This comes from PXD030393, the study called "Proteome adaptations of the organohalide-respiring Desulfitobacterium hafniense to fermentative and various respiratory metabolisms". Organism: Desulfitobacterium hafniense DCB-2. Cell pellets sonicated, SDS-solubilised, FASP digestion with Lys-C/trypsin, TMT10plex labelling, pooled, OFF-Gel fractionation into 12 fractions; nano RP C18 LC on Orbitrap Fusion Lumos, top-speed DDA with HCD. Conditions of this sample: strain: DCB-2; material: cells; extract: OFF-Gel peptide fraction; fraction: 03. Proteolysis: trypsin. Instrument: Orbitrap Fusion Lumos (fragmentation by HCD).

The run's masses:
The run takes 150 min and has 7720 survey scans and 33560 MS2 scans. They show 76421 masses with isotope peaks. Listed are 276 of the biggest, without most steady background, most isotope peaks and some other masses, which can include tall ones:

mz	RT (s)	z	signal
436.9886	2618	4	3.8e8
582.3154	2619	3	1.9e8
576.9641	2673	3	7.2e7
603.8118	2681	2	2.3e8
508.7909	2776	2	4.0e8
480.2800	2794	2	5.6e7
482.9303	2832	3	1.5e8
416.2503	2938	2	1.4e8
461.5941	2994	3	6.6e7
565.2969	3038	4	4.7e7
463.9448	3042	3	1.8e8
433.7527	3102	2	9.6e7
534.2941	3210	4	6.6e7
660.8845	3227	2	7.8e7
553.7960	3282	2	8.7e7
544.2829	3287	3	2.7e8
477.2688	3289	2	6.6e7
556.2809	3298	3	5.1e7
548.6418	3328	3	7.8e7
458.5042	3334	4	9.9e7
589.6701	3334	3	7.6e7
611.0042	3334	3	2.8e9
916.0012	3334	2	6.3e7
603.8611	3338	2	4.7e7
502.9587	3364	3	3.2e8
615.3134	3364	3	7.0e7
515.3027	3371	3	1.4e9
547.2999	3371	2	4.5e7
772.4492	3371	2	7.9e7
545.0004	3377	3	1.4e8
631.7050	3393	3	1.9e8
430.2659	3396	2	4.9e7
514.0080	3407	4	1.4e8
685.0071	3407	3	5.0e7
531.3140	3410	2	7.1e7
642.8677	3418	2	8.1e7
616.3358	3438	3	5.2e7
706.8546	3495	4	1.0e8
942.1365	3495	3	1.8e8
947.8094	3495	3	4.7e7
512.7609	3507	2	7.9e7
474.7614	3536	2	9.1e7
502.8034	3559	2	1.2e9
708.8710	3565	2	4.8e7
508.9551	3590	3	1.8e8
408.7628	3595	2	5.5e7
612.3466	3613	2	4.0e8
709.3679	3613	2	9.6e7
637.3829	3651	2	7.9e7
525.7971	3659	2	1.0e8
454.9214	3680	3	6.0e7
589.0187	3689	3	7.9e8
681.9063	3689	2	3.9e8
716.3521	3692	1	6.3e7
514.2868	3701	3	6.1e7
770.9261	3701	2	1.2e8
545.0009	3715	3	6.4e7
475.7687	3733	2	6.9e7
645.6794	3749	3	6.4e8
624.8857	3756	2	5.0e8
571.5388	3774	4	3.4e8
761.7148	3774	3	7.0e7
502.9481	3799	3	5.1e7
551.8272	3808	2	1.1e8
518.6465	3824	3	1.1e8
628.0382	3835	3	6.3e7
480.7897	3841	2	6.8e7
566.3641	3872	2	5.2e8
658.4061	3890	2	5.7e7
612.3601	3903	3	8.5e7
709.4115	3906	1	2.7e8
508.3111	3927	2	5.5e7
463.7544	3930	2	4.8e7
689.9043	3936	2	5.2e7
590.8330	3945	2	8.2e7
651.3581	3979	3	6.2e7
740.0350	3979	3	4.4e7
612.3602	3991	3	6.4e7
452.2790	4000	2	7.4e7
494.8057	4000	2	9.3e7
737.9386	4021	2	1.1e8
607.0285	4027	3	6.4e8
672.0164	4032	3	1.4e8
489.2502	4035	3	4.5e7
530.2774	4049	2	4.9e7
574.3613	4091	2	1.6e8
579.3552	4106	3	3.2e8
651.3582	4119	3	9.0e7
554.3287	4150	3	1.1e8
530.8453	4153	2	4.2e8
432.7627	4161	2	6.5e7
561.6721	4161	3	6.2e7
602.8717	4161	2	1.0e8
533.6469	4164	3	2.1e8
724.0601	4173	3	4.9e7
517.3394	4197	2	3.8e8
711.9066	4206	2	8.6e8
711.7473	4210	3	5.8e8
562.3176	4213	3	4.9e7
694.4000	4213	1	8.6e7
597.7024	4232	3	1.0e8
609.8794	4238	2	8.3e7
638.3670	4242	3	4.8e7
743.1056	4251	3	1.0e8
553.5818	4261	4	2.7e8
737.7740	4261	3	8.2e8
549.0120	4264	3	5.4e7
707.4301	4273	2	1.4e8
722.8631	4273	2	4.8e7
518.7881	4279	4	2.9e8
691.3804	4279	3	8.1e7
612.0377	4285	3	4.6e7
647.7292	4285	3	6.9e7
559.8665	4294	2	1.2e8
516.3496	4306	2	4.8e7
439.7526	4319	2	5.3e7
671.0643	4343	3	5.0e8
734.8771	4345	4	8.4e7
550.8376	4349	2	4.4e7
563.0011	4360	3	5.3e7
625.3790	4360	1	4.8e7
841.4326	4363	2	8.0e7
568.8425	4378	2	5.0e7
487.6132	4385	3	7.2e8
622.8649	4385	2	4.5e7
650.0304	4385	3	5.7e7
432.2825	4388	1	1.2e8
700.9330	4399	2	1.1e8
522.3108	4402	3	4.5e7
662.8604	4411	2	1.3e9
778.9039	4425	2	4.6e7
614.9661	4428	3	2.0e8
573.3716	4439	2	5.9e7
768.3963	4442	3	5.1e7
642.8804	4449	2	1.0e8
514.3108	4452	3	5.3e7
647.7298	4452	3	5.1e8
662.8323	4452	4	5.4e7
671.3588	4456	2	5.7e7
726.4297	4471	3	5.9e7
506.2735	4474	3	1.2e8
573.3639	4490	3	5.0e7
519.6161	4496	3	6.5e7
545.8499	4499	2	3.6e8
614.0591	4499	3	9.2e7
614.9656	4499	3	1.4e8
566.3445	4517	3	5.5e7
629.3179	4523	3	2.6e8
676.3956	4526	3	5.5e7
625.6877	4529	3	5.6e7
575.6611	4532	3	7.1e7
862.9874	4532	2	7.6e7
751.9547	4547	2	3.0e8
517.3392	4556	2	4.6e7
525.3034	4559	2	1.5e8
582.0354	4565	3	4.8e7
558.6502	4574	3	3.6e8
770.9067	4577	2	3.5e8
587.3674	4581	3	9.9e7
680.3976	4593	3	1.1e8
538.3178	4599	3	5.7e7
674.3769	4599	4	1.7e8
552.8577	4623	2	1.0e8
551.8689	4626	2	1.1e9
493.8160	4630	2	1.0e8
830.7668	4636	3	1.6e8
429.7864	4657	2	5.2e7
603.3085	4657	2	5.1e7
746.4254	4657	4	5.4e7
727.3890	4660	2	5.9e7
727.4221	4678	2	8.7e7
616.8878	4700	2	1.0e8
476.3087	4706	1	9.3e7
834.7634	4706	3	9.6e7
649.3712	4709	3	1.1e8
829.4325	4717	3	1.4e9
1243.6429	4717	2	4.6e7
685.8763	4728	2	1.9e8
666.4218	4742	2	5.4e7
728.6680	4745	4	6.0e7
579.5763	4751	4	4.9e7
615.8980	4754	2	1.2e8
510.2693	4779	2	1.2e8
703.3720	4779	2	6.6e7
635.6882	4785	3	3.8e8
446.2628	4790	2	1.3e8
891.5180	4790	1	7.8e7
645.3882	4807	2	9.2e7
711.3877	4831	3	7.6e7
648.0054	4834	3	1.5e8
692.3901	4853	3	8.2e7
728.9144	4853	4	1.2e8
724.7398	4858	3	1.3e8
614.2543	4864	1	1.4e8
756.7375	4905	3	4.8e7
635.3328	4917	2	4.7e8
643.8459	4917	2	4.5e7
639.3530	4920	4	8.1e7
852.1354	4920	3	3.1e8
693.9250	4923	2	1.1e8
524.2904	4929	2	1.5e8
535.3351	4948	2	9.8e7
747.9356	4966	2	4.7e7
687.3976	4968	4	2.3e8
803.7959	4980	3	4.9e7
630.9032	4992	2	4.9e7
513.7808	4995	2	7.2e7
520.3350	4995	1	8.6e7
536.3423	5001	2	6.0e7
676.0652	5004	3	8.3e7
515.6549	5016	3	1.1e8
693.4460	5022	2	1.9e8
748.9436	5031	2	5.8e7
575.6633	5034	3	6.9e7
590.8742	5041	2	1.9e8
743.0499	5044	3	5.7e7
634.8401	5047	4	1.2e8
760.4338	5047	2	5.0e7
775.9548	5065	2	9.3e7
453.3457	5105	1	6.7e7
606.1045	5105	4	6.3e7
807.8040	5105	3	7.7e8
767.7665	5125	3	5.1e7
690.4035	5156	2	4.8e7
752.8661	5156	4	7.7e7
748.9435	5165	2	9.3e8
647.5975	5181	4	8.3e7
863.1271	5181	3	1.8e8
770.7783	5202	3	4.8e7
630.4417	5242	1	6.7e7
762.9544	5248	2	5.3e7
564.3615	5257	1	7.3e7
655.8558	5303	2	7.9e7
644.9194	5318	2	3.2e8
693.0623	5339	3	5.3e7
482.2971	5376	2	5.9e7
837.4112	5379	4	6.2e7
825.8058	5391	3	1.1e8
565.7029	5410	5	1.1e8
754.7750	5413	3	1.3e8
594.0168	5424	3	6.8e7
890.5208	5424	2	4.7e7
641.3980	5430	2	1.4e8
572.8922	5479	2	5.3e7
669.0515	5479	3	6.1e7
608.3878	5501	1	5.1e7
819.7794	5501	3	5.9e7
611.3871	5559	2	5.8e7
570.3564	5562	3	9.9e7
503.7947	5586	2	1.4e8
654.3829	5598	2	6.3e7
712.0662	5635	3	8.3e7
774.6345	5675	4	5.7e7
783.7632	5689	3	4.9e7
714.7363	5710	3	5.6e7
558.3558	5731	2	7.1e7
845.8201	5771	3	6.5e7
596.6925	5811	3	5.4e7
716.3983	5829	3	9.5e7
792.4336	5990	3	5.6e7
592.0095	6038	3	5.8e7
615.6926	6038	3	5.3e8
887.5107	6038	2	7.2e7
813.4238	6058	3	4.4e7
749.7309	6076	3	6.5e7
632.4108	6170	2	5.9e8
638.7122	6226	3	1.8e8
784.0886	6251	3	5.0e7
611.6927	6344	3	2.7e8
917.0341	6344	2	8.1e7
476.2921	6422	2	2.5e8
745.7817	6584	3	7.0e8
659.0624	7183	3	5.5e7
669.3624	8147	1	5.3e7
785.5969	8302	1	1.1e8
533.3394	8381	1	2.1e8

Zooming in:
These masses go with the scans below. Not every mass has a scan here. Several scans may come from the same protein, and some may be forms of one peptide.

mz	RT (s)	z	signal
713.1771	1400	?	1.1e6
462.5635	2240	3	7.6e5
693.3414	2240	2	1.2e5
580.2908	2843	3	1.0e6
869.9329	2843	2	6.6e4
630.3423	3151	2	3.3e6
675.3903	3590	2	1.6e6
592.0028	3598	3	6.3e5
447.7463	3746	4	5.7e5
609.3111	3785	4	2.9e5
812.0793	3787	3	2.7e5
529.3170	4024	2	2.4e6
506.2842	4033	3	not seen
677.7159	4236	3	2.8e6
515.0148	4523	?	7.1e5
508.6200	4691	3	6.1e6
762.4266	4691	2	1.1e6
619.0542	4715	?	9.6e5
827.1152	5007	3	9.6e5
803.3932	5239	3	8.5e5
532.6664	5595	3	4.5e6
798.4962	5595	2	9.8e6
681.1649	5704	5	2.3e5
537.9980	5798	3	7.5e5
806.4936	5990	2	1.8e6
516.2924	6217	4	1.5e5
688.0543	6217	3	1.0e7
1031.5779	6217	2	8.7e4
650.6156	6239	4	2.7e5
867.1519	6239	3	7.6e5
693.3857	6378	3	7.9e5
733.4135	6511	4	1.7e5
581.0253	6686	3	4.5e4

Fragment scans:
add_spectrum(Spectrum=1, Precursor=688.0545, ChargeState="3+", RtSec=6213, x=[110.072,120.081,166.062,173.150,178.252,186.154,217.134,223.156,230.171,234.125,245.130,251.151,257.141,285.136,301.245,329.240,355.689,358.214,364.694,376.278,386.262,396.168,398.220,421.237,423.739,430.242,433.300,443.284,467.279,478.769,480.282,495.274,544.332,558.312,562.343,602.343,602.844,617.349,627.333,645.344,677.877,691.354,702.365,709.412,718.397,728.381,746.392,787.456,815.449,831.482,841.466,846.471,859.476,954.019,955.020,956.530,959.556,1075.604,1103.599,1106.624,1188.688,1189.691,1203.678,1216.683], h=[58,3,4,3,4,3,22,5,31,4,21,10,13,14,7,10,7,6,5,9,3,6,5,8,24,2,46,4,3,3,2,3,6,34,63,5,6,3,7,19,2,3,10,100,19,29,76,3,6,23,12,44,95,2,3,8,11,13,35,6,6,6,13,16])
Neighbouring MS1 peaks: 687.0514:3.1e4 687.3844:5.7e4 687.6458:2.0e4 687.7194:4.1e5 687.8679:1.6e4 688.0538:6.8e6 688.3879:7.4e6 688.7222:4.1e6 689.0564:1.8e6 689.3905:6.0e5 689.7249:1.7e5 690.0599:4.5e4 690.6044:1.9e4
Peak annotations:
mz,ion
110.072,H immonium
120.081,F immonium
217.134,internal PF-CO
223.156,internal LH-CO
230.171,tag ion
245.130,internal PF
251.151,internal LH
257.141,internal HF-CO
285.136,internal HF
301.245,a1
329.240,b1
358.214,internal LPF
376.278,y1
386.262,b2
398.220,internal FLH
423.739,y5^2
433.300,y2
443.284,b3
480.282,y6^2
495.274,internal PFLH
544.332,y3-H2O
558.312,b4
562.343,y3
602.343,y8^2
602.844,y8^2 13C
617.349,a5
627.333,b5-H2O
645.344,b5
709.412,y4
718.397,a6
728.381,b6-H2O
746.392,b6
831.482,a7
841.466,b7-H2O
846.471,y5
859.476,b7
956.530,b8
959.556,y6
1075.604,a9
1103.599,b9
1106.624,y7
1188.688,a10
1189.691,a10 13C
1203.678,y8
1216.683,b10
Interpretation: [+229.1629]-VGGDSTLPFLHFEGK[+229.1629]
Confidence: very high
Protein: CO dehydrogenase/acetyl-CoA synthase delta subunit, TIM barrel (Dhaf_2793, B8FX98)

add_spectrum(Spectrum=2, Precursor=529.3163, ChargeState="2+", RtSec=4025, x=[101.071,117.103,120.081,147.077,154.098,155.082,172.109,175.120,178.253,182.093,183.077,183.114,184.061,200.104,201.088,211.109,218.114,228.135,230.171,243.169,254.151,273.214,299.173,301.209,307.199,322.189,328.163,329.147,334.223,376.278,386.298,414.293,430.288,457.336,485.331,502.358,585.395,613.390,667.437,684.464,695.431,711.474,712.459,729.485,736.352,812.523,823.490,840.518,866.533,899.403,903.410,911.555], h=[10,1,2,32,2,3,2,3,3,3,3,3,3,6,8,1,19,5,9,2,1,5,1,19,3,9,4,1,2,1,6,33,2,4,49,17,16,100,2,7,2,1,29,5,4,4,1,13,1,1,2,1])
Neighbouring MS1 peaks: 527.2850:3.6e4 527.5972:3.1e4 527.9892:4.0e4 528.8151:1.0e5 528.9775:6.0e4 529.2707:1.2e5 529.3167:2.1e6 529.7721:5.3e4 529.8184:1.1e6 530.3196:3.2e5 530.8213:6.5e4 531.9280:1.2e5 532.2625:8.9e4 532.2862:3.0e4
Peak annotations:
mz,ion
101.071,Q immonium
147.077,y1
200.104,y2-H2O
201.088,y2-NH3
218.114,y2
228.135,internal QV
230.171,tag ion
273.214,a1
299.173,internal AQV
301.209,b1
328.163,y3-H2O
329.147,y3-NH3
386.298,a2
414.293,b2
457.336,a3
485.331,b3
585.395,a4
613.390,b4
684.464,a5
695.431,b5-NH3
712.459,b5
812.523,a6
823.490,b6-NH3
840.518,b6
911.555,b7
Interpretation: [+229.1629]-AIAQVQAQ
Confidence: very high
Protein: ATP synthase subunit b (atpF, Q24MN7)

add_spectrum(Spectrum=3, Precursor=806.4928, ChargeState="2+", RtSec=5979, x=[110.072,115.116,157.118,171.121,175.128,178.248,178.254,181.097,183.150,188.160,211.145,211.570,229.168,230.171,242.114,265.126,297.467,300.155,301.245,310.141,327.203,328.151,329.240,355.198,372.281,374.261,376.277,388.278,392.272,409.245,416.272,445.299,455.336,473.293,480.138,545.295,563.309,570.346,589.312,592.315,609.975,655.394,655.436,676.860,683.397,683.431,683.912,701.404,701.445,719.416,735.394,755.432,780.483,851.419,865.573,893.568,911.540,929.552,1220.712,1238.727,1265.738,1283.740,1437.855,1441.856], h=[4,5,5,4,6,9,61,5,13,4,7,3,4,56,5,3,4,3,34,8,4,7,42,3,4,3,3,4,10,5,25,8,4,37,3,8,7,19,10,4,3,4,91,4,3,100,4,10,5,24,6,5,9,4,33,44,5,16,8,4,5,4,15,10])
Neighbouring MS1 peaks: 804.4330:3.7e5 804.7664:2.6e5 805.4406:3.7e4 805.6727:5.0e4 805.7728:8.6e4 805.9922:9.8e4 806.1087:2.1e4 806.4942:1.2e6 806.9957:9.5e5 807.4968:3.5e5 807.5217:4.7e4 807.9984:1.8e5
Peak annotations:
mz,ion
183.150,internal PI-CO
211.145,internal PI
230.171,tag ion
242.114,internal SGP
301.245,a1
329.240,b1
355.198,internal SGPI
376.277,y1
388.278,a2
416.272,b2
445.299,a3
473.293,b3
570.346,b4
655.436,a5
683.431,b5
701.404,y4-H2O
719.416,y4
780.483,b6
865.573,a7
893.568,b7
911.540,y6-H2O
929.552,y6
1265.738,y10-H2O
1283.740,y10
Interpretation: [+229.1629]-VSGPIPLP[+15.9949]TEK[+229.1629]
Confidence: moderate
Protein: Small ribosomal subunit protein uS10 (rpsJ, B8G1W5), if the peptide is right

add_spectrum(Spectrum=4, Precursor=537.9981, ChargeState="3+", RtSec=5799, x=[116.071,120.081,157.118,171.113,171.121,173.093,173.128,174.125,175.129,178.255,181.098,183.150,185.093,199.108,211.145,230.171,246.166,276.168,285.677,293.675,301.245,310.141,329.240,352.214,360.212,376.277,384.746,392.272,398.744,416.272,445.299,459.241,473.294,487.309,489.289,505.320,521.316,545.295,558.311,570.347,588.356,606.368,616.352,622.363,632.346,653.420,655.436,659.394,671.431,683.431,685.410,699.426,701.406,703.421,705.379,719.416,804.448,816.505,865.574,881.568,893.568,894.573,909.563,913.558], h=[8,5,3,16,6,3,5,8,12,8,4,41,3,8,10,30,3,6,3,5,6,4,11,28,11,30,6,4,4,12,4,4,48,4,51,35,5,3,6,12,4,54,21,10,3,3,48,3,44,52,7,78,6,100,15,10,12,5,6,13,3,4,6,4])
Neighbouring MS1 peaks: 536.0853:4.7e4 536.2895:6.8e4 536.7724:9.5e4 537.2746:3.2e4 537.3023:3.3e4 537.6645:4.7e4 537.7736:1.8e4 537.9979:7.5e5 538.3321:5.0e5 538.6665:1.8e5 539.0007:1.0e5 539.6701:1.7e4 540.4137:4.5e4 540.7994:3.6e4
Peak annotations:
mz,ion
171.113,internal PT-CO
181.098,internal PT-H2O
183.150,internal IP-CO
199.108,internal PT
211.145,internal IP
230.171,tag ion
301.245,a1
329.240,b1
352.214,y4^2
376.277,y1
416.272,b2
445.299,a3
473.294,b3
487.309,y2-H2O
505.320,y2
570.347,y8^2
588.356,y3-H2O
606.368,y3
671.431,a5
685.410,y4-H2O
699.426,b5
703.421,y4
816.505,y5
881.568,a7
909.563,b7
913.558,y6
Interpretation: [+229.1629]-VSGP[+15.9949]IPLPTEK[+229.1629]
Confidence: low
Could also be: [+229.1629]-VSGPIP[+15.9949]LPTEK[+229.1629] (very low)
The fragments leave the site open.
Protein: Small ribosomal subunit protein uS10 (rpsJ, B8G1W5), if the peptide is right

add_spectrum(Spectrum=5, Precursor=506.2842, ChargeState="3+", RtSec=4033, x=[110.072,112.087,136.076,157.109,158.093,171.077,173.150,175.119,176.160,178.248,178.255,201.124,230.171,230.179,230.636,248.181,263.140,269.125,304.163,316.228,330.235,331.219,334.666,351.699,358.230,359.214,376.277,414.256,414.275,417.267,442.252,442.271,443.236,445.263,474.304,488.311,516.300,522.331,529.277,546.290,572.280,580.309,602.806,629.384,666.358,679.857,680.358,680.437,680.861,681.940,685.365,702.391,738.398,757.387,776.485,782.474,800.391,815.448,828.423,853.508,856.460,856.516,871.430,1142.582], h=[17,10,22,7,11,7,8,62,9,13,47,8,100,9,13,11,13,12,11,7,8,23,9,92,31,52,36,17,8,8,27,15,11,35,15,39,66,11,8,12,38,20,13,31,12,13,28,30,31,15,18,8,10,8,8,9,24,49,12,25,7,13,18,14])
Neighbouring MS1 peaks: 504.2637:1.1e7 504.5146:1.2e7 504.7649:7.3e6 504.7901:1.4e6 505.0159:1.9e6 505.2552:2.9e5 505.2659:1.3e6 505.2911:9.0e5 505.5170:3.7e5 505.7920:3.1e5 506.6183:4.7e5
Peak annotations:
mz,ion
112.087,R-NH3 immonium
157.109,y1-H2O
158.093,y1-NH3
175.119,y1
230.171,tag ion
230.636,y3^2
304.163,y2
330.235,a1
351.699,y5^2
358.230,b1
417.267,a2
442.252,y3-H2O
443.236,y3-NH3
445.263,b2
516.300,b3
572.280,y4-NH3
580.309,y10^2
629.384,b4
685.365,y5-NH3
702.391,y5
800.391,y6-NH3
815.448,b6
871.430,y7-NH3
1142.582,y10-NH3
Interpretation: [+229.1629]-QSALADIERER
Confidence: very high
Protein: ATP synthase subunit b (atpF, Q24MN7)

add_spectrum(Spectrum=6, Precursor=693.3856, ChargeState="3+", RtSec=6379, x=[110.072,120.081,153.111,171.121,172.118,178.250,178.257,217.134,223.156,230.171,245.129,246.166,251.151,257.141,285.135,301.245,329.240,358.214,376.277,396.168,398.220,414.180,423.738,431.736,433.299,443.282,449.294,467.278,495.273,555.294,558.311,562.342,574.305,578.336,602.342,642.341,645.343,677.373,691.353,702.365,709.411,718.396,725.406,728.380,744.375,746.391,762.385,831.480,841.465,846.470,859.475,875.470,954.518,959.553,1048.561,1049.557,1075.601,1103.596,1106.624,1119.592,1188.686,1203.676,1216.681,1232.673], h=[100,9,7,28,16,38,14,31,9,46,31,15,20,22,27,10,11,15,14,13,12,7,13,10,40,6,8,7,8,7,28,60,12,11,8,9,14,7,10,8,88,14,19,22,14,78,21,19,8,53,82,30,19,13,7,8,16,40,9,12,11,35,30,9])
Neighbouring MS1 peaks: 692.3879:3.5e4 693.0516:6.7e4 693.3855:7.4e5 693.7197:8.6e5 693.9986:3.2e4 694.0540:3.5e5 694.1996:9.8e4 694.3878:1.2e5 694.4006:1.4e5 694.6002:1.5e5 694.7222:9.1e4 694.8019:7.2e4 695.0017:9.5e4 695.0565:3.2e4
Peak annotations: no ion series assigned
Interpretation: no reliable match

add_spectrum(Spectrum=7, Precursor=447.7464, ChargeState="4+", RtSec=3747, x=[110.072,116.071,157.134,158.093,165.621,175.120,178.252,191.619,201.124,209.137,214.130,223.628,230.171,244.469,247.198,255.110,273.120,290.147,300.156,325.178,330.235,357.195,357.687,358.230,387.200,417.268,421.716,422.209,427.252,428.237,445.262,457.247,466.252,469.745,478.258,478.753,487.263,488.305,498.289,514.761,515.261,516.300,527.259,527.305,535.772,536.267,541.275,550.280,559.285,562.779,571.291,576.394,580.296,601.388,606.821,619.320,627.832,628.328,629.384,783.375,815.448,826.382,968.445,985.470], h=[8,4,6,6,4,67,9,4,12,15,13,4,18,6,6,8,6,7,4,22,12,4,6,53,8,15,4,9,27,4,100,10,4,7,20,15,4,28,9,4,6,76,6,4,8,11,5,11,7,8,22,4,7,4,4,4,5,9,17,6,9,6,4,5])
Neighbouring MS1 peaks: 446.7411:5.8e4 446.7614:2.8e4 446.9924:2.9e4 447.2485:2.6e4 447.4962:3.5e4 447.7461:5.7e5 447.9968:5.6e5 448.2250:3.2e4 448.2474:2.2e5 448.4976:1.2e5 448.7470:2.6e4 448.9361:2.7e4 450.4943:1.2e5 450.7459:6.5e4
Relative to scan 5, this peptide measures about 271.13 Da heavier. The peaks in common include scan 5's b1, b2, b3, b4, b6 and y1. Shifted by that mass, divided by the ion's charge: that scan's y5^2 to 487.263 (y7^2 here).
Peak annotations:
mz,ion
158.093,y1-NH3
175.120,y1
223.628,y3^2
230.171,tag ion
244.469,y5^3
273.120,y2-NH3
290.147,y2
300.156,internal LAD
325.178,y7^3
330.235,a1
357.195,y5-H2O^2
357.687,y5-NH3^2
358.230,b1
387.200,y9^3
417.268,a2
421.716,y6-H2O^2
422.209,y6-NH3^2
427.252,b2-H2O
428.237,b2-NH3
445.262,b2
478.258,y7-H2O^2
478.753,y7-NH3^2
487.263,y7^2
488.305,a3
498.289,b3-H2O
516.300,b3
535.772,y8-H2O^2
536.267,y8-NH3^2
571.291,y9-H2O^2
580.296,y9^2
601.388,a4
627.832,y10-H2O^2
628.328,y10-NH3^2
629.384,b4
815.448,b6
Interpretation: [+229.1629]-QSALADIERERDR
Confidence: high
Protein: ATP synthase subunit b (atpF, Q24MN7)

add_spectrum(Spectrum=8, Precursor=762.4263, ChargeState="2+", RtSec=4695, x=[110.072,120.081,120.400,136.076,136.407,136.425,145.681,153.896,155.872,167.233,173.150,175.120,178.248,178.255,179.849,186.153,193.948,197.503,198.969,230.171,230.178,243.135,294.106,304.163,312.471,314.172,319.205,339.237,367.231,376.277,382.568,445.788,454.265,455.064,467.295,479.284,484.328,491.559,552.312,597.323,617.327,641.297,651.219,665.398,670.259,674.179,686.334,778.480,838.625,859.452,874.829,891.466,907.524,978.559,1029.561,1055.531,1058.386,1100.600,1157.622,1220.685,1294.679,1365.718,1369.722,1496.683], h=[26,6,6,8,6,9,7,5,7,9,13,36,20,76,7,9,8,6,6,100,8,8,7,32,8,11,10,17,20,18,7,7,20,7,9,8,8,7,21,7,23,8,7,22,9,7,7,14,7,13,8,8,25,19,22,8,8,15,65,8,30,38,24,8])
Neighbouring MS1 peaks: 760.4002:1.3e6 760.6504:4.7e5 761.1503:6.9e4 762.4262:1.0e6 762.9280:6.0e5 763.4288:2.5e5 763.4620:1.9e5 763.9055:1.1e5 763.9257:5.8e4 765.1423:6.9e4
Peak annotations:
mz,ion
110.072,H immonium
175.120,y1
230.171,tag ion
243.135,internal IE
304.163,y2
314.172,internal IEA
339.237,a1
367.231,b1
454.265,b7^2
467.295,a3
552.312,b4
617.327,y5
665.398,b5
778.480,b6
859.452,y7
907.524,b7
978.559,b8
1029.561,y9
1100.600,y10
1157.622,y11
1220.685,b10
Interpretation: [+229.1629]-HGAGIIEAIEER
Confidence: very high
Protein: Transcriptional regulator, CarD family (Dhaf_0392, B8G1T6)

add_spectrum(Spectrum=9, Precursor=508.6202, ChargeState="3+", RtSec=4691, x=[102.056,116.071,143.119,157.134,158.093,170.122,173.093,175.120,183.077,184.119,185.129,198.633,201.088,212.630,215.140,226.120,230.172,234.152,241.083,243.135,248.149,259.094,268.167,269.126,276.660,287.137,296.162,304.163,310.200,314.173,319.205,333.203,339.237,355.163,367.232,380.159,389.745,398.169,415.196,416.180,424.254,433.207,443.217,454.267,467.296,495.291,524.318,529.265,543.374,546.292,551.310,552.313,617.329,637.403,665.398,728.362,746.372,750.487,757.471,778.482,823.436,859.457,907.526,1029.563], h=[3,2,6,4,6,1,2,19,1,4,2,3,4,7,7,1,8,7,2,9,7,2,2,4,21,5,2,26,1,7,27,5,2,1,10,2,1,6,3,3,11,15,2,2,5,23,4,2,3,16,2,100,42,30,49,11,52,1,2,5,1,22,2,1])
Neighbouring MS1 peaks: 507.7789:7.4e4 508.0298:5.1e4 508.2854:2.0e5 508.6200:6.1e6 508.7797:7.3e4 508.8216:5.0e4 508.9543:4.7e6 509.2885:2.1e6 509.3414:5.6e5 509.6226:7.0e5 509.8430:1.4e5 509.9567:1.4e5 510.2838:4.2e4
Same neutral mass as scan 8, at another charge and at about the same time. Recurring here: that scan's b6, b7, b7^2, y1, y2, y5, y7 and y9.
Peak annotations:
mz,ion
102.056,E immonium
157.134,internal AI-CO
158.093,y1-NH3
173.093,internal EA-CO
175.120,y1
183.077,internal EA-H2O
184.119,b1^2
185.129,internal AI
201.088,internal EA
212.630,b2^2
215.140,internal IE-CO
230.172,tag ion
241.083,internal EE-H2O
243.135,internal IE
248.149,b3^2
259.094,internal EE
276.660,b4^2
287.137,y2-NH3
296.162,internal IEA-H2O
304.163,y2
314.173,internal IEA
333.203,b5^2
339.237,a1
367.232,b1
389.745,b6^2
415.196,y3-H2O
416.180,y3-NH3
424.254,b2
433.207,y3
443.217,internal EAIE
454.267,b7^2
467.296,a3
495.291,b3
524.318,a4
529.265,y4-NH3
546.292,y4
552.313,b4
617.329,y5
637.403,a5
665.398,b5
728.362,y6-H2O
746.372,y6
750.487,a6
778.482,b6
859.457,y7
907.526,b7
1029.563,y9
Interpretation: [+229.1629]-HGAGIIEAIEER
Confidence: very high
Protein: Transcriptional regulator, CarD family (Dhaf_0392, B8G1T6)

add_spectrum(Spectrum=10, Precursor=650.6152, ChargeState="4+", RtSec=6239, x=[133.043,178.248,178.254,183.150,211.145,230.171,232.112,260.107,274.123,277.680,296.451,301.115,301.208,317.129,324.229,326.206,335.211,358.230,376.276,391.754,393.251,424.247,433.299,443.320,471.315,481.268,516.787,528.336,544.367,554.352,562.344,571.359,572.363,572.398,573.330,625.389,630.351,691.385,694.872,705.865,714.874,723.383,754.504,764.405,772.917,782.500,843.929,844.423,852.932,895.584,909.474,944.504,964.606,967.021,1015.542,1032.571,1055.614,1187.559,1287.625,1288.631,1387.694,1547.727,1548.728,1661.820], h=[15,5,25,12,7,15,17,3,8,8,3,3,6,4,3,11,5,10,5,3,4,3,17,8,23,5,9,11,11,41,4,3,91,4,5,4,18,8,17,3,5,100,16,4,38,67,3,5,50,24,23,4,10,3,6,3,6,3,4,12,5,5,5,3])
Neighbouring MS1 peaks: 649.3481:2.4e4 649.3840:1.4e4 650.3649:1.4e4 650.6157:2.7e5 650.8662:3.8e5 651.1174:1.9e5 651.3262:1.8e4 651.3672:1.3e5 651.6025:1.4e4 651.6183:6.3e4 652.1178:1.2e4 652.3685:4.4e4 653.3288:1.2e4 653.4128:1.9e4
Peak annotations:
mz,ion
133.043,C(cam) immonium
183.150,internal PI-CO
211.145,internal PI
230.171,tag ion
232.112,internal C[+57.0215]V-CO
260.107,internal C[+57.0215]V
274.123,internal LC[+57.0215]
301.115,internal GEN
301.208,b1
317.129,internal C[+57.0215]VG
324.229,internal PIL
358.230,b2
376.276,y1
424.247,y5^2
433.299,y2
443.320,a3
471.315,b3
481.268,y6^2
516.787,y7^2
544.367,a4
554.352,b4-H2O
562.344,y3
572.363,b4
573.330,y8^2
630.351,y9^2
691.385,y4
694.872,y10^2
714.874,y11-NH3^2
723.383,y11^2
754.504,a6
764.405,y12-NH3^2
772.917,y12^2
782.500,b6
843.929,y13-H2O^2
844.423,y13-NH3^2
852.932,y13^2
895.584,b7
909.474,y14^2
944.504,y6-NH3
1015.542,y7-NH3
1032.571,y7
1055.614,b8
Interpretation: [+229.1629]-AGLTPILC[+57.0215]VGENLANREEGK[+229.1629]
Confidence: very high
Protein: Triosephosphate isomerase (tpiA, B8FXW1)

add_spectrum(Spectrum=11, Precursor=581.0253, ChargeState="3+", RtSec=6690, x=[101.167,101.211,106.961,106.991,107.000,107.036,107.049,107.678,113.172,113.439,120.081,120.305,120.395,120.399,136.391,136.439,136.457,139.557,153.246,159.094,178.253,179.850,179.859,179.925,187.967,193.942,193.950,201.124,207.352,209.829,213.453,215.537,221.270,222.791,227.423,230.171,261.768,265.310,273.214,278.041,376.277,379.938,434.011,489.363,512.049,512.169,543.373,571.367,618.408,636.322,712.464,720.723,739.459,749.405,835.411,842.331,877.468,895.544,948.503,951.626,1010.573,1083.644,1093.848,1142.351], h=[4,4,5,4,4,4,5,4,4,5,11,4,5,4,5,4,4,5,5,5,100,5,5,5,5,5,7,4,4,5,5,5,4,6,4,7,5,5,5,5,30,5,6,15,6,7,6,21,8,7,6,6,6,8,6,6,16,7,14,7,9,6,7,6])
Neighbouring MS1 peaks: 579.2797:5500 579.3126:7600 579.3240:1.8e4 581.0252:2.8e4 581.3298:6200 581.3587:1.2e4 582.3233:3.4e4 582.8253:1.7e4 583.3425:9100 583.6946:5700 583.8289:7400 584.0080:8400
Peak annotations:
mz,ion
230.171,tag ion
376.277,y1
489.363,y2
543.373,a3
571.367,b3
618.408,y3
739.459,b5
895.544,b7
1010.573,b8
Interpretation: [+229.1629]-LDLPAGVDIEIK[+229.1629]
Confidence: very high
Protein: Small ribosomal subunit protein uS10 (rpsJ, B8G1W5)

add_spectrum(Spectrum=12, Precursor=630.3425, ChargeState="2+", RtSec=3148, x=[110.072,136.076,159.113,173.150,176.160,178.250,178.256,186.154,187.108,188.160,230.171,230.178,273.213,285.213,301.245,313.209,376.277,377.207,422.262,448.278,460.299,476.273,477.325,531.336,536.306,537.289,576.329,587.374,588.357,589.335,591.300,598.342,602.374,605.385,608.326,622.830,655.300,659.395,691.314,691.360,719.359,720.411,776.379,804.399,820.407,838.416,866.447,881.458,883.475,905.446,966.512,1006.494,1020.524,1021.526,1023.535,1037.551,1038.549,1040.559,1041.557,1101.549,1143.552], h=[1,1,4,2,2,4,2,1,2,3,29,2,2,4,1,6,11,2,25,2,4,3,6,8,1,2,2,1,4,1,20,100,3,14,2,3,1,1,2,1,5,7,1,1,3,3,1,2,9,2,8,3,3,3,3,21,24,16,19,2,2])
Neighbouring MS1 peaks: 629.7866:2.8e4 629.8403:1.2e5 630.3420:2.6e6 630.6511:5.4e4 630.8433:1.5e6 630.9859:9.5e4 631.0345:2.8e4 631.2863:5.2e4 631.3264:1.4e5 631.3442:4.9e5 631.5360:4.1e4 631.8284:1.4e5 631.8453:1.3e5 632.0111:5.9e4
Peak annotations:
mz,ion
230.171,tag ion
376.277,y1
377.207,b1
460.299,y2-NH3
477.325,y2
598.342,prec-CH4SO^2
719.359,b5-CH4SO
820.407,b6-CH4SO
866.447,y6-NH3
883.475,y6
Interpretation: [+229.1629]-M[+15.9949]GTTM[+15.9949]TK[+229.1629]
Confidence: very low
Protein: Preprotein translocase subunit SecA (DSY4954, Q24MJ9), if the peptide is right

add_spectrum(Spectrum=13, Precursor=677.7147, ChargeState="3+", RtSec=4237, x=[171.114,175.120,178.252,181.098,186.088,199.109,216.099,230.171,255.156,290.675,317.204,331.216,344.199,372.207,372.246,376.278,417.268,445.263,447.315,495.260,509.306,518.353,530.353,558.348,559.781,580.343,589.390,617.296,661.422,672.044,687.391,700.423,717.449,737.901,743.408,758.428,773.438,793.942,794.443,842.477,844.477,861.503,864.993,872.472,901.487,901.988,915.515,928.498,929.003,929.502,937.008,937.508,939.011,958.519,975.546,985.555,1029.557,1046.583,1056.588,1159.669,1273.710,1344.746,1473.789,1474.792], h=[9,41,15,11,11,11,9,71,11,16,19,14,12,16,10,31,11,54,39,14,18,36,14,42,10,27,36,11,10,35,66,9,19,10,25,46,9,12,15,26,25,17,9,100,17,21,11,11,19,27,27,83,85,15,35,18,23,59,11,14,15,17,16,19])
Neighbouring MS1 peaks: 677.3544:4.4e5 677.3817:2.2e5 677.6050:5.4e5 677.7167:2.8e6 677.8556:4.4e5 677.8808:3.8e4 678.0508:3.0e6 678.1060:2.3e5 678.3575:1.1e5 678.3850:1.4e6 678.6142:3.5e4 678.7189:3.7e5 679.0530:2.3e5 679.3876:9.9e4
Peak annotations:
mz,ion
175.120,y1
186.088,internal AN
230.171,tag ion
317.204,b1
331.216,y3^2
417.268,a2
445.263,b2
530.353,a3
558.348,b3
580.343,y8^2
661.422,y3
672.044,prec-NH3^3
687.391,b4
758.428,b5
773.438,y4-NH3
793.942,y12^2
794.443,y12^2 13C
844.477,y5-NH3
861.503,y5
872.472,b6
958.519,y6-NH3
975.546,y6
985.555,b7
1029.557,y7-NH3
1046.583,y7
1056.588,b8
1159.669,y8
1273.710,y9
1344.746,y10
1473.789,y11
1474.792,y11 13C
Interpretation: [+229.1629]-SQIEANIANAEK[+229.1629]ER
Confidence: very high
Protein: ATP synthase subunit b (atpF, Q24MN7)

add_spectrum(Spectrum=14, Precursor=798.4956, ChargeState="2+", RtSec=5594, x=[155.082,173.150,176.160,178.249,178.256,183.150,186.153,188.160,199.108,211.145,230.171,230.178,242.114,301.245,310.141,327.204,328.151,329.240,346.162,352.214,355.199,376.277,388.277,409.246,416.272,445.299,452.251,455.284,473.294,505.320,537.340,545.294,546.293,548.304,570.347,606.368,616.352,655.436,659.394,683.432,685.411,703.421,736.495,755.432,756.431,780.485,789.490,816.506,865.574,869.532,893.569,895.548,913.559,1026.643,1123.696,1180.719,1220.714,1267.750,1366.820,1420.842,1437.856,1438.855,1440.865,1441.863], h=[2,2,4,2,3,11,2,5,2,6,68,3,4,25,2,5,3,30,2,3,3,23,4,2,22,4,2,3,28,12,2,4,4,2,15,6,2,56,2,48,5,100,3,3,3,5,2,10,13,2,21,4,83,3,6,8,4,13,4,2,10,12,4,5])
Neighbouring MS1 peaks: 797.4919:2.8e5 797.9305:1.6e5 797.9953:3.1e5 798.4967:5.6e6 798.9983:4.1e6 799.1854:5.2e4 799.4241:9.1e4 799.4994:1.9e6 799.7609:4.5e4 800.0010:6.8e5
Peak annotations:
mz,ion
155.082,internal GP
183.150,internal PI-CO
199.108,internal PT
211.145,internal PI
230.171,tag ion
242.114,internal SGP
301.245,a1
310.141,internal PTE-H2O
328.151,internal PTE
329.240,b1
355.199,internal SGPI
376.277,y1
388.277,a2
409.246,internal PLPT
416.272,b2
445.299,a3
455.284,b3-H2O
473.294,b3
505.320,y2
570.347,b4
606.368,y3
655.436,a5
683.432,b5
685.411,y4-H2O
703.421,y4
780.485,b6
789.490,prec-H2O^2
816.506,y5
865.574,a7
893.569,b7
895.548,y6-H2O
913.559,y6
1026.643,y7
1123.696,y8
1180.719,y9
1220.714,b10
1267.750,y10
Interpretation: [+229.1629]-VSGPIPLPTEK[+229.1629]
Confidence: very high
Protein: Small ribosomal subunit protein uS10 (rpsJ, B8G1W5)

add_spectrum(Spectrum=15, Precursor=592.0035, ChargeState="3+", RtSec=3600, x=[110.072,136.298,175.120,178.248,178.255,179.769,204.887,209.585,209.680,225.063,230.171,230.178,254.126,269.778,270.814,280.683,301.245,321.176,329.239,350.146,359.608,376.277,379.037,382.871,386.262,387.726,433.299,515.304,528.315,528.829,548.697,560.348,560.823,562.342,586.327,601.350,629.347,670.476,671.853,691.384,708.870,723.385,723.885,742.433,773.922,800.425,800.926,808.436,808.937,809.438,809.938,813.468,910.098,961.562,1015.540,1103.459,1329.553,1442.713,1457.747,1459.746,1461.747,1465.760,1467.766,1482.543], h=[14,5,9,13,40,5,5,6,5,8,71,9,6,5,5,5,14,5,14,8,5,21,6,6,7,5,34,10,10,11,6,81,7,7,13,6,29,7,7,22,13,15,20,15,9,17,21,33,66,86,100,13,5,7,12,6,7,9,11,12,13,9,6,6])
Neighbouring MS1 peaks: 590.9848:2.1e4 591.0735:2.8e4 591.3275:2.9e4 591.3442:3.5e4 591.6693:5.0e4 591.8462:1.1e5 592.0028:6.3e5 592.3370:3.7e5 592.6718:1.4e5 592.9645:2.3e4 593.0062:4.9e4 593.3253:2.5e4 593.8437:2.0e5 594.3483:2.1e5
Compared with scan 10, this peptide measures about 825.44 Da lighter. Shared peaks include scan 10's y1, y2, y3, y4 and y11^2.
Peak annotations:
mz,ion
230.171,tag ion
301.245,a1
329.239,b1
376.277,y1
386.262,b2
433.299,y2
515.304,b3
562.342,y3
586.327,prec-NH3^3
601.350,a4
629.347,b4
691.384,y4
723.385,y11^2
723.885,y11^2 13C
742.433,b5
813.468,b6
1015.540,y7-NH3
Interpretation: [+229.1629]-VGENLANREEGK[+229.1629]
Confidence: very high
Protein: Triosephosphate isomerase (tpiA, B8FXW1)

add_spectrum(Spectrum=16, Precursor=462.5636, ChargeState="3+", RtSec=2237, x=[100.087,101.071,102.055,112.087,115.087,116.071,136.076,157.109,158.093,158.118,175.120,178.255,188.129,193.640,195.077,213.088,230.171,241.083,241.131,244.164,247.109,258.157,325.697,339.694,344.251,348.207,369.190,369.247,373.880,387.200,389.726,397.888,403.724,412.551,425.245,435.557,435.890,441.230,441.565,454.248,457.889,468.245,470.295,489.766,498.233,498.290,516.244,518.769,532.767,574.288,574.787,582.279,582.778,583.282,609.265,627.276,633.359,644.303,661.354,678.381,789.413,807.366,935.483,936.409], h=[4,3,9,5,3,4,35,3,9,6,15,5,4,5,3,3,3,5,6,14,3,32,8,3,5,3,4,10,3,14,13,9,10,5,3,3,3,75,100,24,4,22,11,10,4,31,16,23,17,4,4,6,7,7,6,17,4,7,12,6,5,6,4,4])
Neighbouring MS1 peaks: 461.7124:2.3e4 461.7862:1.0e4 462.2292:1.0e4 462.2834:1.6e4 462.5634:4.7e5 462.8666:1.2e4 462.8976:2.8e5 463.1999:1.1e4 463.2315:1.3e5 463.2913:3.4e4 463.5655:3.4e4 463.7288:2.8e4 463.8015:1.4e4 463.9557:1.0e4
Peak annotations:
mz,ion
101.071,Q immonium
102.055,E immonium
112.087,R-NH3 immonium
136.076,Y immonium
157.109,y1-H2O
158.093,y1-NH3
175.120,y1
193.640,b1^2
230.171,tag ion
258.157,y2-CH4SO
339.694,b3^2
387.200,y3-CH4SO
403.724,b4^2
441.230,prec-CH4SO^3
441.565,prec-CH4SO^3 13C
468.245,b5^2
498.290,b2-NH3
516.244,y4-CH4SO
532.767,b6^2
644.303,y5-CH4SO
661.354,b3-NH3
678.381,b3
789.413,b4-NH3
807.366,y6-CH4SO
935.483,b5
936.409,y7-CH4SO
Interpretation: [+229.1629]-REYQEEM[+15.9949]R
Confidence: very high
Protein: ATP synthase subunit b (atpF, Q24MN7)

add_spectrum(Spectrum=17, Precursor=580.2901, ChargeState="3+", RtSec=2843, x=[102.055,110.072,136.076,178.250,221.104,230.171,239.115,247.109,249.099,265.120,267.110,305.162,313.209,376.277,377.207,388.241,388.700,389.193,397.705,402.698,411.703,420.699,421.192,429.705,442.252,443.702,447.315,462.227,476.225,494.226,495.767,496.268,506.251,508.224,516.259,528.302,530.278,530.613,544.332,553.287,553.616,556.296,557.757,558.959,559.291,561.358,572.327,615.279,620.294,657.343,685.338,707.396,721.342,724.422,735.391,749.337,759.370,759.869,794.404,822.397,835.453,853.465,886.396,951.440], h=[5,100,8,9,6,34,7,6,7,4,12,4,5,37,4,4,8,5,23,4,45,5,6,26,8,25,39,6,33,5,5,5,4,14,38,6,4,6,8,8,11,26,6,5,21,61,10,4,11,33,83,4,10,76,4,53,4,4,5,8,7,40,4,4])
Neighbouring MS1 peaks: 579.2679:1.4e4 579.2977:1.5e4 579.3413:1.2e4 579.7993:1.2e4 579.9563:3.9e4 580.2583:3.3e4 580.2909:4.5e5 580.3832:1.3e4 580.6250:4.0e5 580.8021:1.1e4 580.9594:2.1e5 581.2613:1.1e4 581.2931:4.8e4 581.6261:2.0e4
Peak annotations:
mz,ion
102.055,E immonium
110.072,H immonium
136.076,Y immonium
230.171,tag ion
239.115,internal EH-CO
249.099,internal EH-H2O
267.110,internal EH
376.277,y1
377.207,b1
442.252,b2-CH4SO
443.702,b5^2
447.315,y2
495.767,y6^2
496.268,y6^2 13C
506.251,b2
508.224,b6^2
544.332,y3-NH3
556.296,b3-CH4SO
558.959,prec-CH4SO^3
561.358,y3
620.294,b3
685.338,b4-CH4SO
707.396,y4-NH3
721.342,a4
724.422,y4
749.337,b4
822.397,b5-CH4SO
835.453,y5-H2O
853.465,y5
886.396,b5
951.440,b6-CH4SO
Interpretation: [+229.1629]-M[+15.9949]ENEHEYNAK[+229.1629]
Confidence: very high
Protein: Transcriptional regulator, ArsR family (Dhaf_1191, B8G134)

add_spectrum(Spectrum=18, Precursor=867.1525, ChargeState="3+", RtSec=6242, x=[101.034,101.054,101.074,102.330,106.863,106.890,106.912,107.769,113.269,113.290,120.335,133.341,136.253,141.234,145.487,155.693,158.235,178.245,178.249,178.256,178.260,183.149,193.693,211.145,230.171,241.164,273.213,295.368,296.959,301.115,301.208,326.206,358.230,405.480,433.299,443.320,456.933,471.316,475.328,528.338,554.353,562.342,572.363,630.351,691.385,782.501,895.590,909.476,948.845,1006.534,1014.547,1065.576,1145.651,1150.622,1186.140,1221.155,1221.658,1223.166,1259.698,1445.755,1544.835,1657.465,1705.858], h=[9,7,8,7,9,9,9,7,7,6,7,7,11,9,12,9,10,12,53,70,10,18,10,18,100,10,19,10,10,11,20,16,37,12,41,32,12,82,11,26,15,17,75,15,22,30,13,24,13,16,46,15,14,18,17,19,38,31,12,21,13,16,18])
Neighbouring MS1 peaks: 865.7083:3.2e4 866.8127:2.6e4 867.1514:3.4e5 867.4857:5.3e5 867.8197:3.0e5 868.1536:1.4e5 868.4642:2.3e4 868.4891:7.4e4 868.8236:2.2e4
The same neutral mass as scan 10, in a different charge state and at about the same time. Recurring here: scan 10's b4, b6, b7, y2, y3, y4, y9^2 and y14^2.
Peak annotations:
mz,ion
183.149,internal PI-CO
211.145,internal PI
230.171,tag ion
273.213,a1
301.115,internal GEN
301.208,b1
358.230,b2
433.299,y2
443.320,a3
471.316,b3
554.353,b4-H2O
562.342,y3
572.363,b4
630.351,y9^2
691.385,y4
782.501,b6
895.590,b7
909.476,y14^2
1014.547,y16^2
1145.651,y8
1259.698,y9
1445.755,y11
1544.835,y12
Interpretation: [+229.1629]-AGLTPILC[+57.0215]VGENLANREEGK[+229.1629]
Confidence: very high
Protein: Triosephosphate isomerase (tpiA, B8FXW1)

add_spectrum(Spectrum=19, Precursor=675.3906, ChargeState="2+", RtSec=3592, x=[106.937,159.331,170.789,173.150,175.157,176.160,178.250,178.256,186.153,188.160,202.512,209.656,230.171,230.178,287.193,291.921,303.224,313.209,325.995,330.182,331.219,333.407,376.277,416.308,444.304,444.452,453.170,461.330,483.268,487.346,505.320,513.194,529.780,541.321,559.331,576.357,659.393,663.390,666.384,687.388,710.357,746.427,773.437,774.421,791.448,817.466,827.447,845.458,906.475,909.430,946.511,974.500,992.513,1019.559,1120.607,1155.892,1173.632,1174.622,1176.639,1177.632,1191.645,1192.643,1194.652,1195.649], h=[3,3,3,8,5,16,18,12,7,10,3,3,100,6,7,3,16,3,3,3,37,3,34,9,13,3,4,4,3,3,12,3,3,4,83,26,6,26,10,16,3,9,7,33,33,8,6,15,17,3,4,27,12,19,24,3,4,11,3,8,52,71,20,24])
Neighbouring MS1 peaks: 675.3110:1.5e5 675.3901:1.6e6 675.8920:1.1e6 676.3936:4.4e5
Peak annotations:
mz,ion
230.171,tag ion
303.224,a1
331.219,b1
376.277,y1
416.308,a2
444.304,b2
505.320,y2
541.321,b3-H2O
559.331,b3
576.357,y3
659.393,a4
663.390,y4
666.384,prec-H2O^2
687.388,b4
746.427,a5
773.437,y5-H2O
774.421,b5
791.448,y5
817.466,a6
827.447,b6-H2O
845.458,b6
906.475,y6
946.511,a7
974.500,b7
1019.559,y7
Interpretation: [+229.1629]-TLDQSAEK[+229.1629]
Confidence: very high
Protein: Small ribosomal subunit protein uS10 (rpsJ, B8G1W5)

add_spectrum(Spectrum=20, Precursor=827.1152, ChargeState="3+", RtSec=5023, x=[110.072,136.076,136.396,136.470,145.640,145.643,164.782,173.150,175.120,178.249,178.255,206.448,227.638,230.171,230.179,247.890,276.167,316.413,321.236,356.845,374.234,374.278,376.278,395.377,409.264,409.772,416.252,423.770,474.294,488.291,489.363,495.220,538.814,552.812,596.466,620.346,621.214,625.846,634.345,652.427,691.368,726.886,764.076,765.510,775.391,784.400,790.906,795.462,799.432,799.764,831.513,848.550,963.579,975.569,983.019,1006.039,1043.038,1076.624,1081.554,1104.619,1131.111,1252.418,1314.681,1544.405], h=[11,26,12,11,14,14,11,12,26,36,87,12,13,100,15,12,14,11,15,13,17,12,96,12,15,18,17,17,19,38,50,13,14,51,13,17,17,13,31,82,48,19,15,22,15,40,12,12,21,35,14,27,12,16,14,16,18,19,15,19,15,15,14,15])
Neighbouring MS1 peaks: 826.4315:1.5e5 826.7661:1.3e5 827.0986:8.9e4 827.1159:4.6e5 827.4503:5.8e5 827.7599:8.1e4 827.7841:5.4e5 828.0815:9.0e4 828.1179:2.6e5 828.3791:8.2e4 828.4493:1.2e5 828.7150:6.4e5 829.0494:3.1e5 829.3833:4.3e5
Peak annotations:
mz,ion
136.076,Y immonium
230.171,tag ion
374.234,b2^2
376.278,y1
423.770,b3^2
488.291,b4^2
489.363,y2
552.812,b5^2
634.345,b6^2
652.427,y3
691.368,b7^2
726.886,b8^2
765.510,y4
775.391,b9-H2O^2
784.400,b9^2
848.550,y5-CH4SO
963.579,y6-CH4SO
975.569,b4
1076.624,a5
1104.619,b5
Interpretation: [+229.1629]-K[+229.1629]C[+57.0215]VEEYNADM[+15.9949]IYLK[+229.1629]
Confidence: very high
Protein: CO dehydrogenase/acetyl-CoA synthase delta subunit, TIM barrel (Dhaf_2793, B8FX98)

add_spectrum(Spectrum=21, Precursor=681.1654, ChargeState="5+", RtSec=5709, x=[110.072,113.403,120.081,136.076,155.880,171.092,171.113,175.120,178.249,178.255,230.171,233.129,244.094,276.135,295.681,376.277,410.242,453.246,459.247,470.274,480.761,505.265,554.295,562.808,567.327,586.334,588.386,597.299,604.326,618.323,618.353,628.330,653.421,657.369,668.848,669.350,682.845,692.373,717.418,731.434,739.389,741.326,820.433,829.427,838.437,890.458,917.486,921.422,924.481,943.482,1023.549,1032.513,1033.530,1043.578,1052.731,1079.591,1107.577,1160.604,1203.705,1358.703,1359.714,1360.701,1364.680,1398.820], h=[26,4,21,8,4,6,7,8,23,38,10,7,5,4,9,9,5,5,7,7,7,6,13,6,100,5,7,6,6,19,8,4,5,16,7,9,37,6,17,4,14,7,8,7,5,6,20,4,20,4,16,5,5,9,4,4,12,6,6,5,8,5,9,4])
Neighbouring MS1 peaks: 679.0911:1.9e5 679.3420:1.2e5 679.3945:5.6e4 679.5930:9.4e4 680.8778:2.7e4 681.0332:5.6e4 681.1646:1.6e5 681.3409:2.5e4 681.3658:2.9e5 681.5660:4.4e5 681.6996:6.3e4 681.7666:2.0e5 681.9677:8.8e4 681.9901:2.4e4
Peak annotations:
mz,ion
110.072,H immonium
120.081,F immonium
175.120,y1
230.171,tag ion
276.135,internal FQ
453.246,y4-NH3
470.274,y4
480.761,b6^2
554.295,b7^2
567.327,y5
618.323,b8^2
682.845,b9^2
739.389,b10^2
829.427,b12-H2O^2
838.437,b12^2
943.482,b6-NH3
1079.591,a7
1107.577,b7
1359.714,y23^2
1364.680,b9
Interpretation: [+229.1629]-NRPSEFFQEIPTHVLVDRDPIDPPPTR
Confidence: high
Protein: ATP-dependent DNA helicase (Dhaf_1514, B8FP41)

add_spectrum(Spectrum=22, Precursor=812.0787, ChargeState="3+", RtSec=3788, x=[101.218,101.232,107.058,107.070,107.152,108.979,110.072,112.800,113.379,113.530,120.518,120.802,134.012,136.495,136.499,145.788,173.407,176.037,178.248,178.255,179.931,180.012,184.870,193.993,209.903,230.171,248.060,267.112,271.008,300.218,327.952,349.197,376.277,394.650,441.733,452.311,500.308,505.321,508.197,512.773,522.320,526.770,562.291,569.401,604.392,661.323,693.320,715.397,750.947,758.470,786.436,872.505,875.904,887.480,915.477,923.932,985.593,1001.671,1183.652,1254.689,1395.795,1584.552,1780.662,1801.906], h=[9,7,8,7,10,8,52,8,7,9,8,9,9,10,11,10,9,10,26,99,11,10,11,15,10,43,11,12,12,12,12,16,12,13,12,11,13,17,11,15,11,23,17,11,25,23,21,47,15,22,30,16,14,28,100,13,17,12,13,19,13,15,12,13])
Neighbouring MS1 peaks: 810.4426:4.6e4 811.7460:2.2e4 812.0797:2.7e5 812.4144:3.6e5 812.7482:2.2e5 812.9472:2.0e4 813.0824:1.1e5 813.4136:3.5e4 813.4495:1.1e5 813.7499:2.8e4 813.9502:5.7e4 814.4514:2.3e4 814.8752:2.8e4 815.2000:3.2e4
Peak annotations:
mz,ion
110.072,H immonium
230.171,tag ion
376.277,y1
500.308,b3
505.321,y2
526.770,b8^2
562.291,b9^2
604.392,y3
693.320,b11^2
715.397,b5
786.436,b6
872.505,y6-CH4SO
887.480,a7
915.477,b7
985.593,y7-CH4SO
Interpretation: [+229.1629]-AAQSQAEHAM[+15.9949]DLNAM[+15.9949]VEK[+229.1629]
Confidence: very high
Protein: Methyl-accepting chemotaxis sensory transducer (Dhaf_0624, B8FV44)

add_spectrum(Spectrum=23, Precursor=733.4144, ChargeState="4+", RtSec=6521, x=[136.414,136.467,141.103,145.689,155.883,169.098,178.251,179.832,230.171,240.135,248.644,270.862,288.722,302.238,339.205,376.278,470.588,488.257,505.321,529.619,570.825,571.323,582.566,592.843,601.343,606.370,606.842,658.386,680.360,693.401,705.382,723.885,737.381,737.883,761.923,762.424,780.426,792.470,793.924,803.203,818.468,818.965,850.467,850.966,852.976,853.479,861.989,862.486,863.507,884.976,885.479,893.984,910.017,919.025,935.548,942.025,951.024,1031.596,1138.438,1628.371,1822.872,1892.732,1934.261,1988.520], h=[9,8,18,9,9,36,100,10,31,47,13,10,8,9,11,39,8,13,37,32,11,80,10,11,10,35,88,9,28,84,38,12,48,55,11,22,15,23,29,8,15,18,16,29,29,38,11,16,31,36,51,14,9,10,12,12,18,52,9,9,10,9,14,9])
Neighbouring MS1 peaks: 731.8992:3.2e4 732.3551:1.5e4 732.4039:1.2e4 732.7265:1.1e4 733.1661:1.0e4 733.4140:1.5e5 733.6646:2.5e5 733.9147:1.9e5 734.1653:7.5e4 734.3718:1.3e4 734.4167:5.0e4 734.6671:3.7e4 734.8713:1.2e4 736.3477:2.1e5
Peak annotations:
mz,ion
141.103,internal PA-CO
169.098,internal PA
230.171,tag ion
240.135,internal PAA
339.205,internal PAAV
376.278,y1
488.257,internal M[+15.9949]NLL
505.321,y2
529.619,b11^3
571.323,b7^2
606.370,y3
606.842,b8^2
680.360,b9^2
693.401,y4
737.381,b10^2
737.883,b10^2 13C
792.470,y5
793.924,b11^2
850.467,b12^2
850.966,y14-H2O^2
863.507,y6
884.976,b13-H2O^2
885.479,b13-NH3^2
893.984,b13^2
942.025,b14-NH3^2
1031.596,y8
Interpretation: [+229.1629]-GVREELK[+100.0160]AM[+15.9949]NLLSLPAAVSTEK[+229.1629]
Confidence: high
Protein: PurM-like N-terminal domain-containing protein (Dhaf_3890, B8FSB8)

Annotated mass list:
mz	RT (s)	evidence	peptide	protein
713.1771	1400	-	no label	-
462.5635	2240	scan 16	[+229.1629]-REYQEEM[+15.9949]R	atpF
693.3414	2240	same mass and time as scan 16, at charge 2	[+229.1629]-REYQEEM[+15.9949]R	atpF
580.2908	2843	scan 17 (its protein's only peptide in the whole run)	[+229.1629]-M[+15.9949]ENEHEYNAK[+229.1629]	Transcriptional regulator, ArsR family (B8G134) (rests on one peptide)
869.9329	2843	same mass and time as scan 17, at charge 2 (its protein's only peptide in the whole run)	[+229.1629]-M[+15.9949]ENEHEYNAK[+229.1629]	Transcriptional regulator, ArsR family (B8G134) (rests on one peptide)
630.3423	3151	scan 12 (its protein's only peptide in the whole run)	[+229.1629]-M[+15.9949]GTTM[+15.9949]TK[+229.1629] (only a guess)	Preprotein translocase subunit SecA (Q24MJ9), if the peptide is right (rests on one peptide)
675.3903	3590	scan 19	[+229.1629]-TLDQSAEK[+229.1629]	rpsJ
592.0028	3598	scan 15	[+229.1629]-VGENLANREEGK[+229.1629]	tpiA
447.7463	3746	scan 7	[+229.1629]-QSALADIERERDR	atpF
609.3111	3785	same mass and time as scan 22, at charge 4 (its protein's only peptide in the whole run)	[+229.1629]-AAQSQAEHAM[+15.9949]DLNAM[+15.9949]VEK[+229.1629]	Methyl-accepting chemotaxis sensory transducer (B8FV44) (rests on one peptide)
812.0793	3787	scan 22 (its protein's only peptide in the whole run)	[+229.1629]-AAQSQAEHAM[+15.9949]DLNAM[+15.9949]VEK[+229.1629]	Methyl-accepting chemotaxis sensory transducer (B8FV44) (rests on one peptide)
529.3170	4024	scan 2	[+229.1629]-AIAQVQAQ	atpF
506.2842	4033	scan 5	[+229.1629]-QSALADIERER	atpF
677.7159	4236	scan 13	[+229.1629]-SQIEANIANAEK[+229.1629]ER	atpF
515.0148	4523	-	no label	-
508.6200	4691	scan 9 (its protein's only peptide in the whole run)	[+229.1629]-HGAGIIEAIEER	Transcriptional regulator, CarD family (B8G1T6) (rests on one peptide)
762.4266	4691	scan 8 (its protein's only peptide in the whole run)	[+229.1629]-HGAGIIEAIEER	Transcriptional regulator, CarD family (B8G1T6) (rests on one peptide)
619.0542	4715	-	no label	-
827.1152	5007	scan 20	[+229.1629]-K[+229.1629]C[+57.0215]VEEYNADM[+15.9949]IYLK[+229.1629]	CO dehydrogenase/acetyl-CoA synthase delta subunit, TIM barrel (B8FX98)
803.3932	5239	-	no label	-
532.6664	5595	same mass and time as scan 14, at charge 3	[+229.1629]-VSGPIPLPTEK[+229.1629]	rpsJ
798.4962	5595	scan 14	[+229.1629]-VSGPIPLPTEK[+229.1629]	rpsJ
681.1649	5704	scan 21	[+229.1629]-NRPSEFFQEIPTHVLVDRDPIDPPPTR	ATP-dependent DNA helicase (B8FP41)
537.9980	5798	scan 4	[+229.1629]-VSGP[+15.9949]IPLPTEK[+229.1629] (only a guess)	rpsJ, if the peptide is right
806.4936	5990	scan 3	[+229.1629]-VSGPIPLP[+15.9949]TEK[+229.1629] (uncertain)	rpsJ, if the peptide is right
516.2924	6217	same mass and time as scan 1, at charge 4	[+229.1629]-VGGDSTLPFLHFEGK[+229.1629]	CO dehydrogenase/acetyl-CoA synthase delta subunit, TIM barrel (B8FX98)
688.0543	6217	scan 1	[+229.1629]-VGGDSTLPFLHFEGK[+229.1629]	CO dehydrogenase/acetyl-CoA synthase delta subunit, TIM barrel (B8FX98)
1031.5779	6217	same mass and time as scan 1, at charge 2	[+229.1629]-VGGDSTLPFLHFEGK[+229.1629]	CO dehydrogenase/acetyl-CoA synthase delta subunit, TIM barrel (B8FX98)
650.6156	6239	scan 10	[+229.1629]-AGLTPILC[+57.0215]VGENLANREEGK[+229.1629]	tpiA
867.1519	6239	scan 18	[+229.1629]-AGLTPILC[+57.0215]VGENLANREEGK[+229.1629]	tpiA
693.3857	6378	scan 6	no label	-
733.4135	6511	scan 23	[+229.1629]-GVREELK[+100.0160]AM[+15.9949]NLLSLPAAVSTEK[+229.1629]	PurM-like N-terminal domain-containing protein (B8FSB8)
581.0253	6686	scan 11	[+229.1629]-LDLPAGVDIEIK[+229.1629]	rpsJ

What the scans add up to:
- Scans 1 and 20: 2 peptides of CO dehydrogenase/acetyl-CoA synthase delta subunit, TIM barrel (Dhaf_2793, B8FX98). These scans cover residues 35-49 and 88-101 of its 322 residues.
- Scans 2, 5, 7, 13 and 16: 5 peptides of ATP synthase subunit b (atpF, Q24MN7). These scans cover residues 41-54, 62-69 and 106-126 of its 164 residues.
- Scans 10, 15 and 18: 2 peptides of Triosephosphate isomerase (tpiA, B8FXW1). These scans cover residues 121-140 of its 255 residues.
- Scans 11, 14 and 19: 3 peptides of Small ribosomal subunit protein uS10 (rpsJ, B8G1W5). These scans cover residues 17-24, 36-46 and 90-101 of its 102 residues. Scans 3 and 4 may belong here too.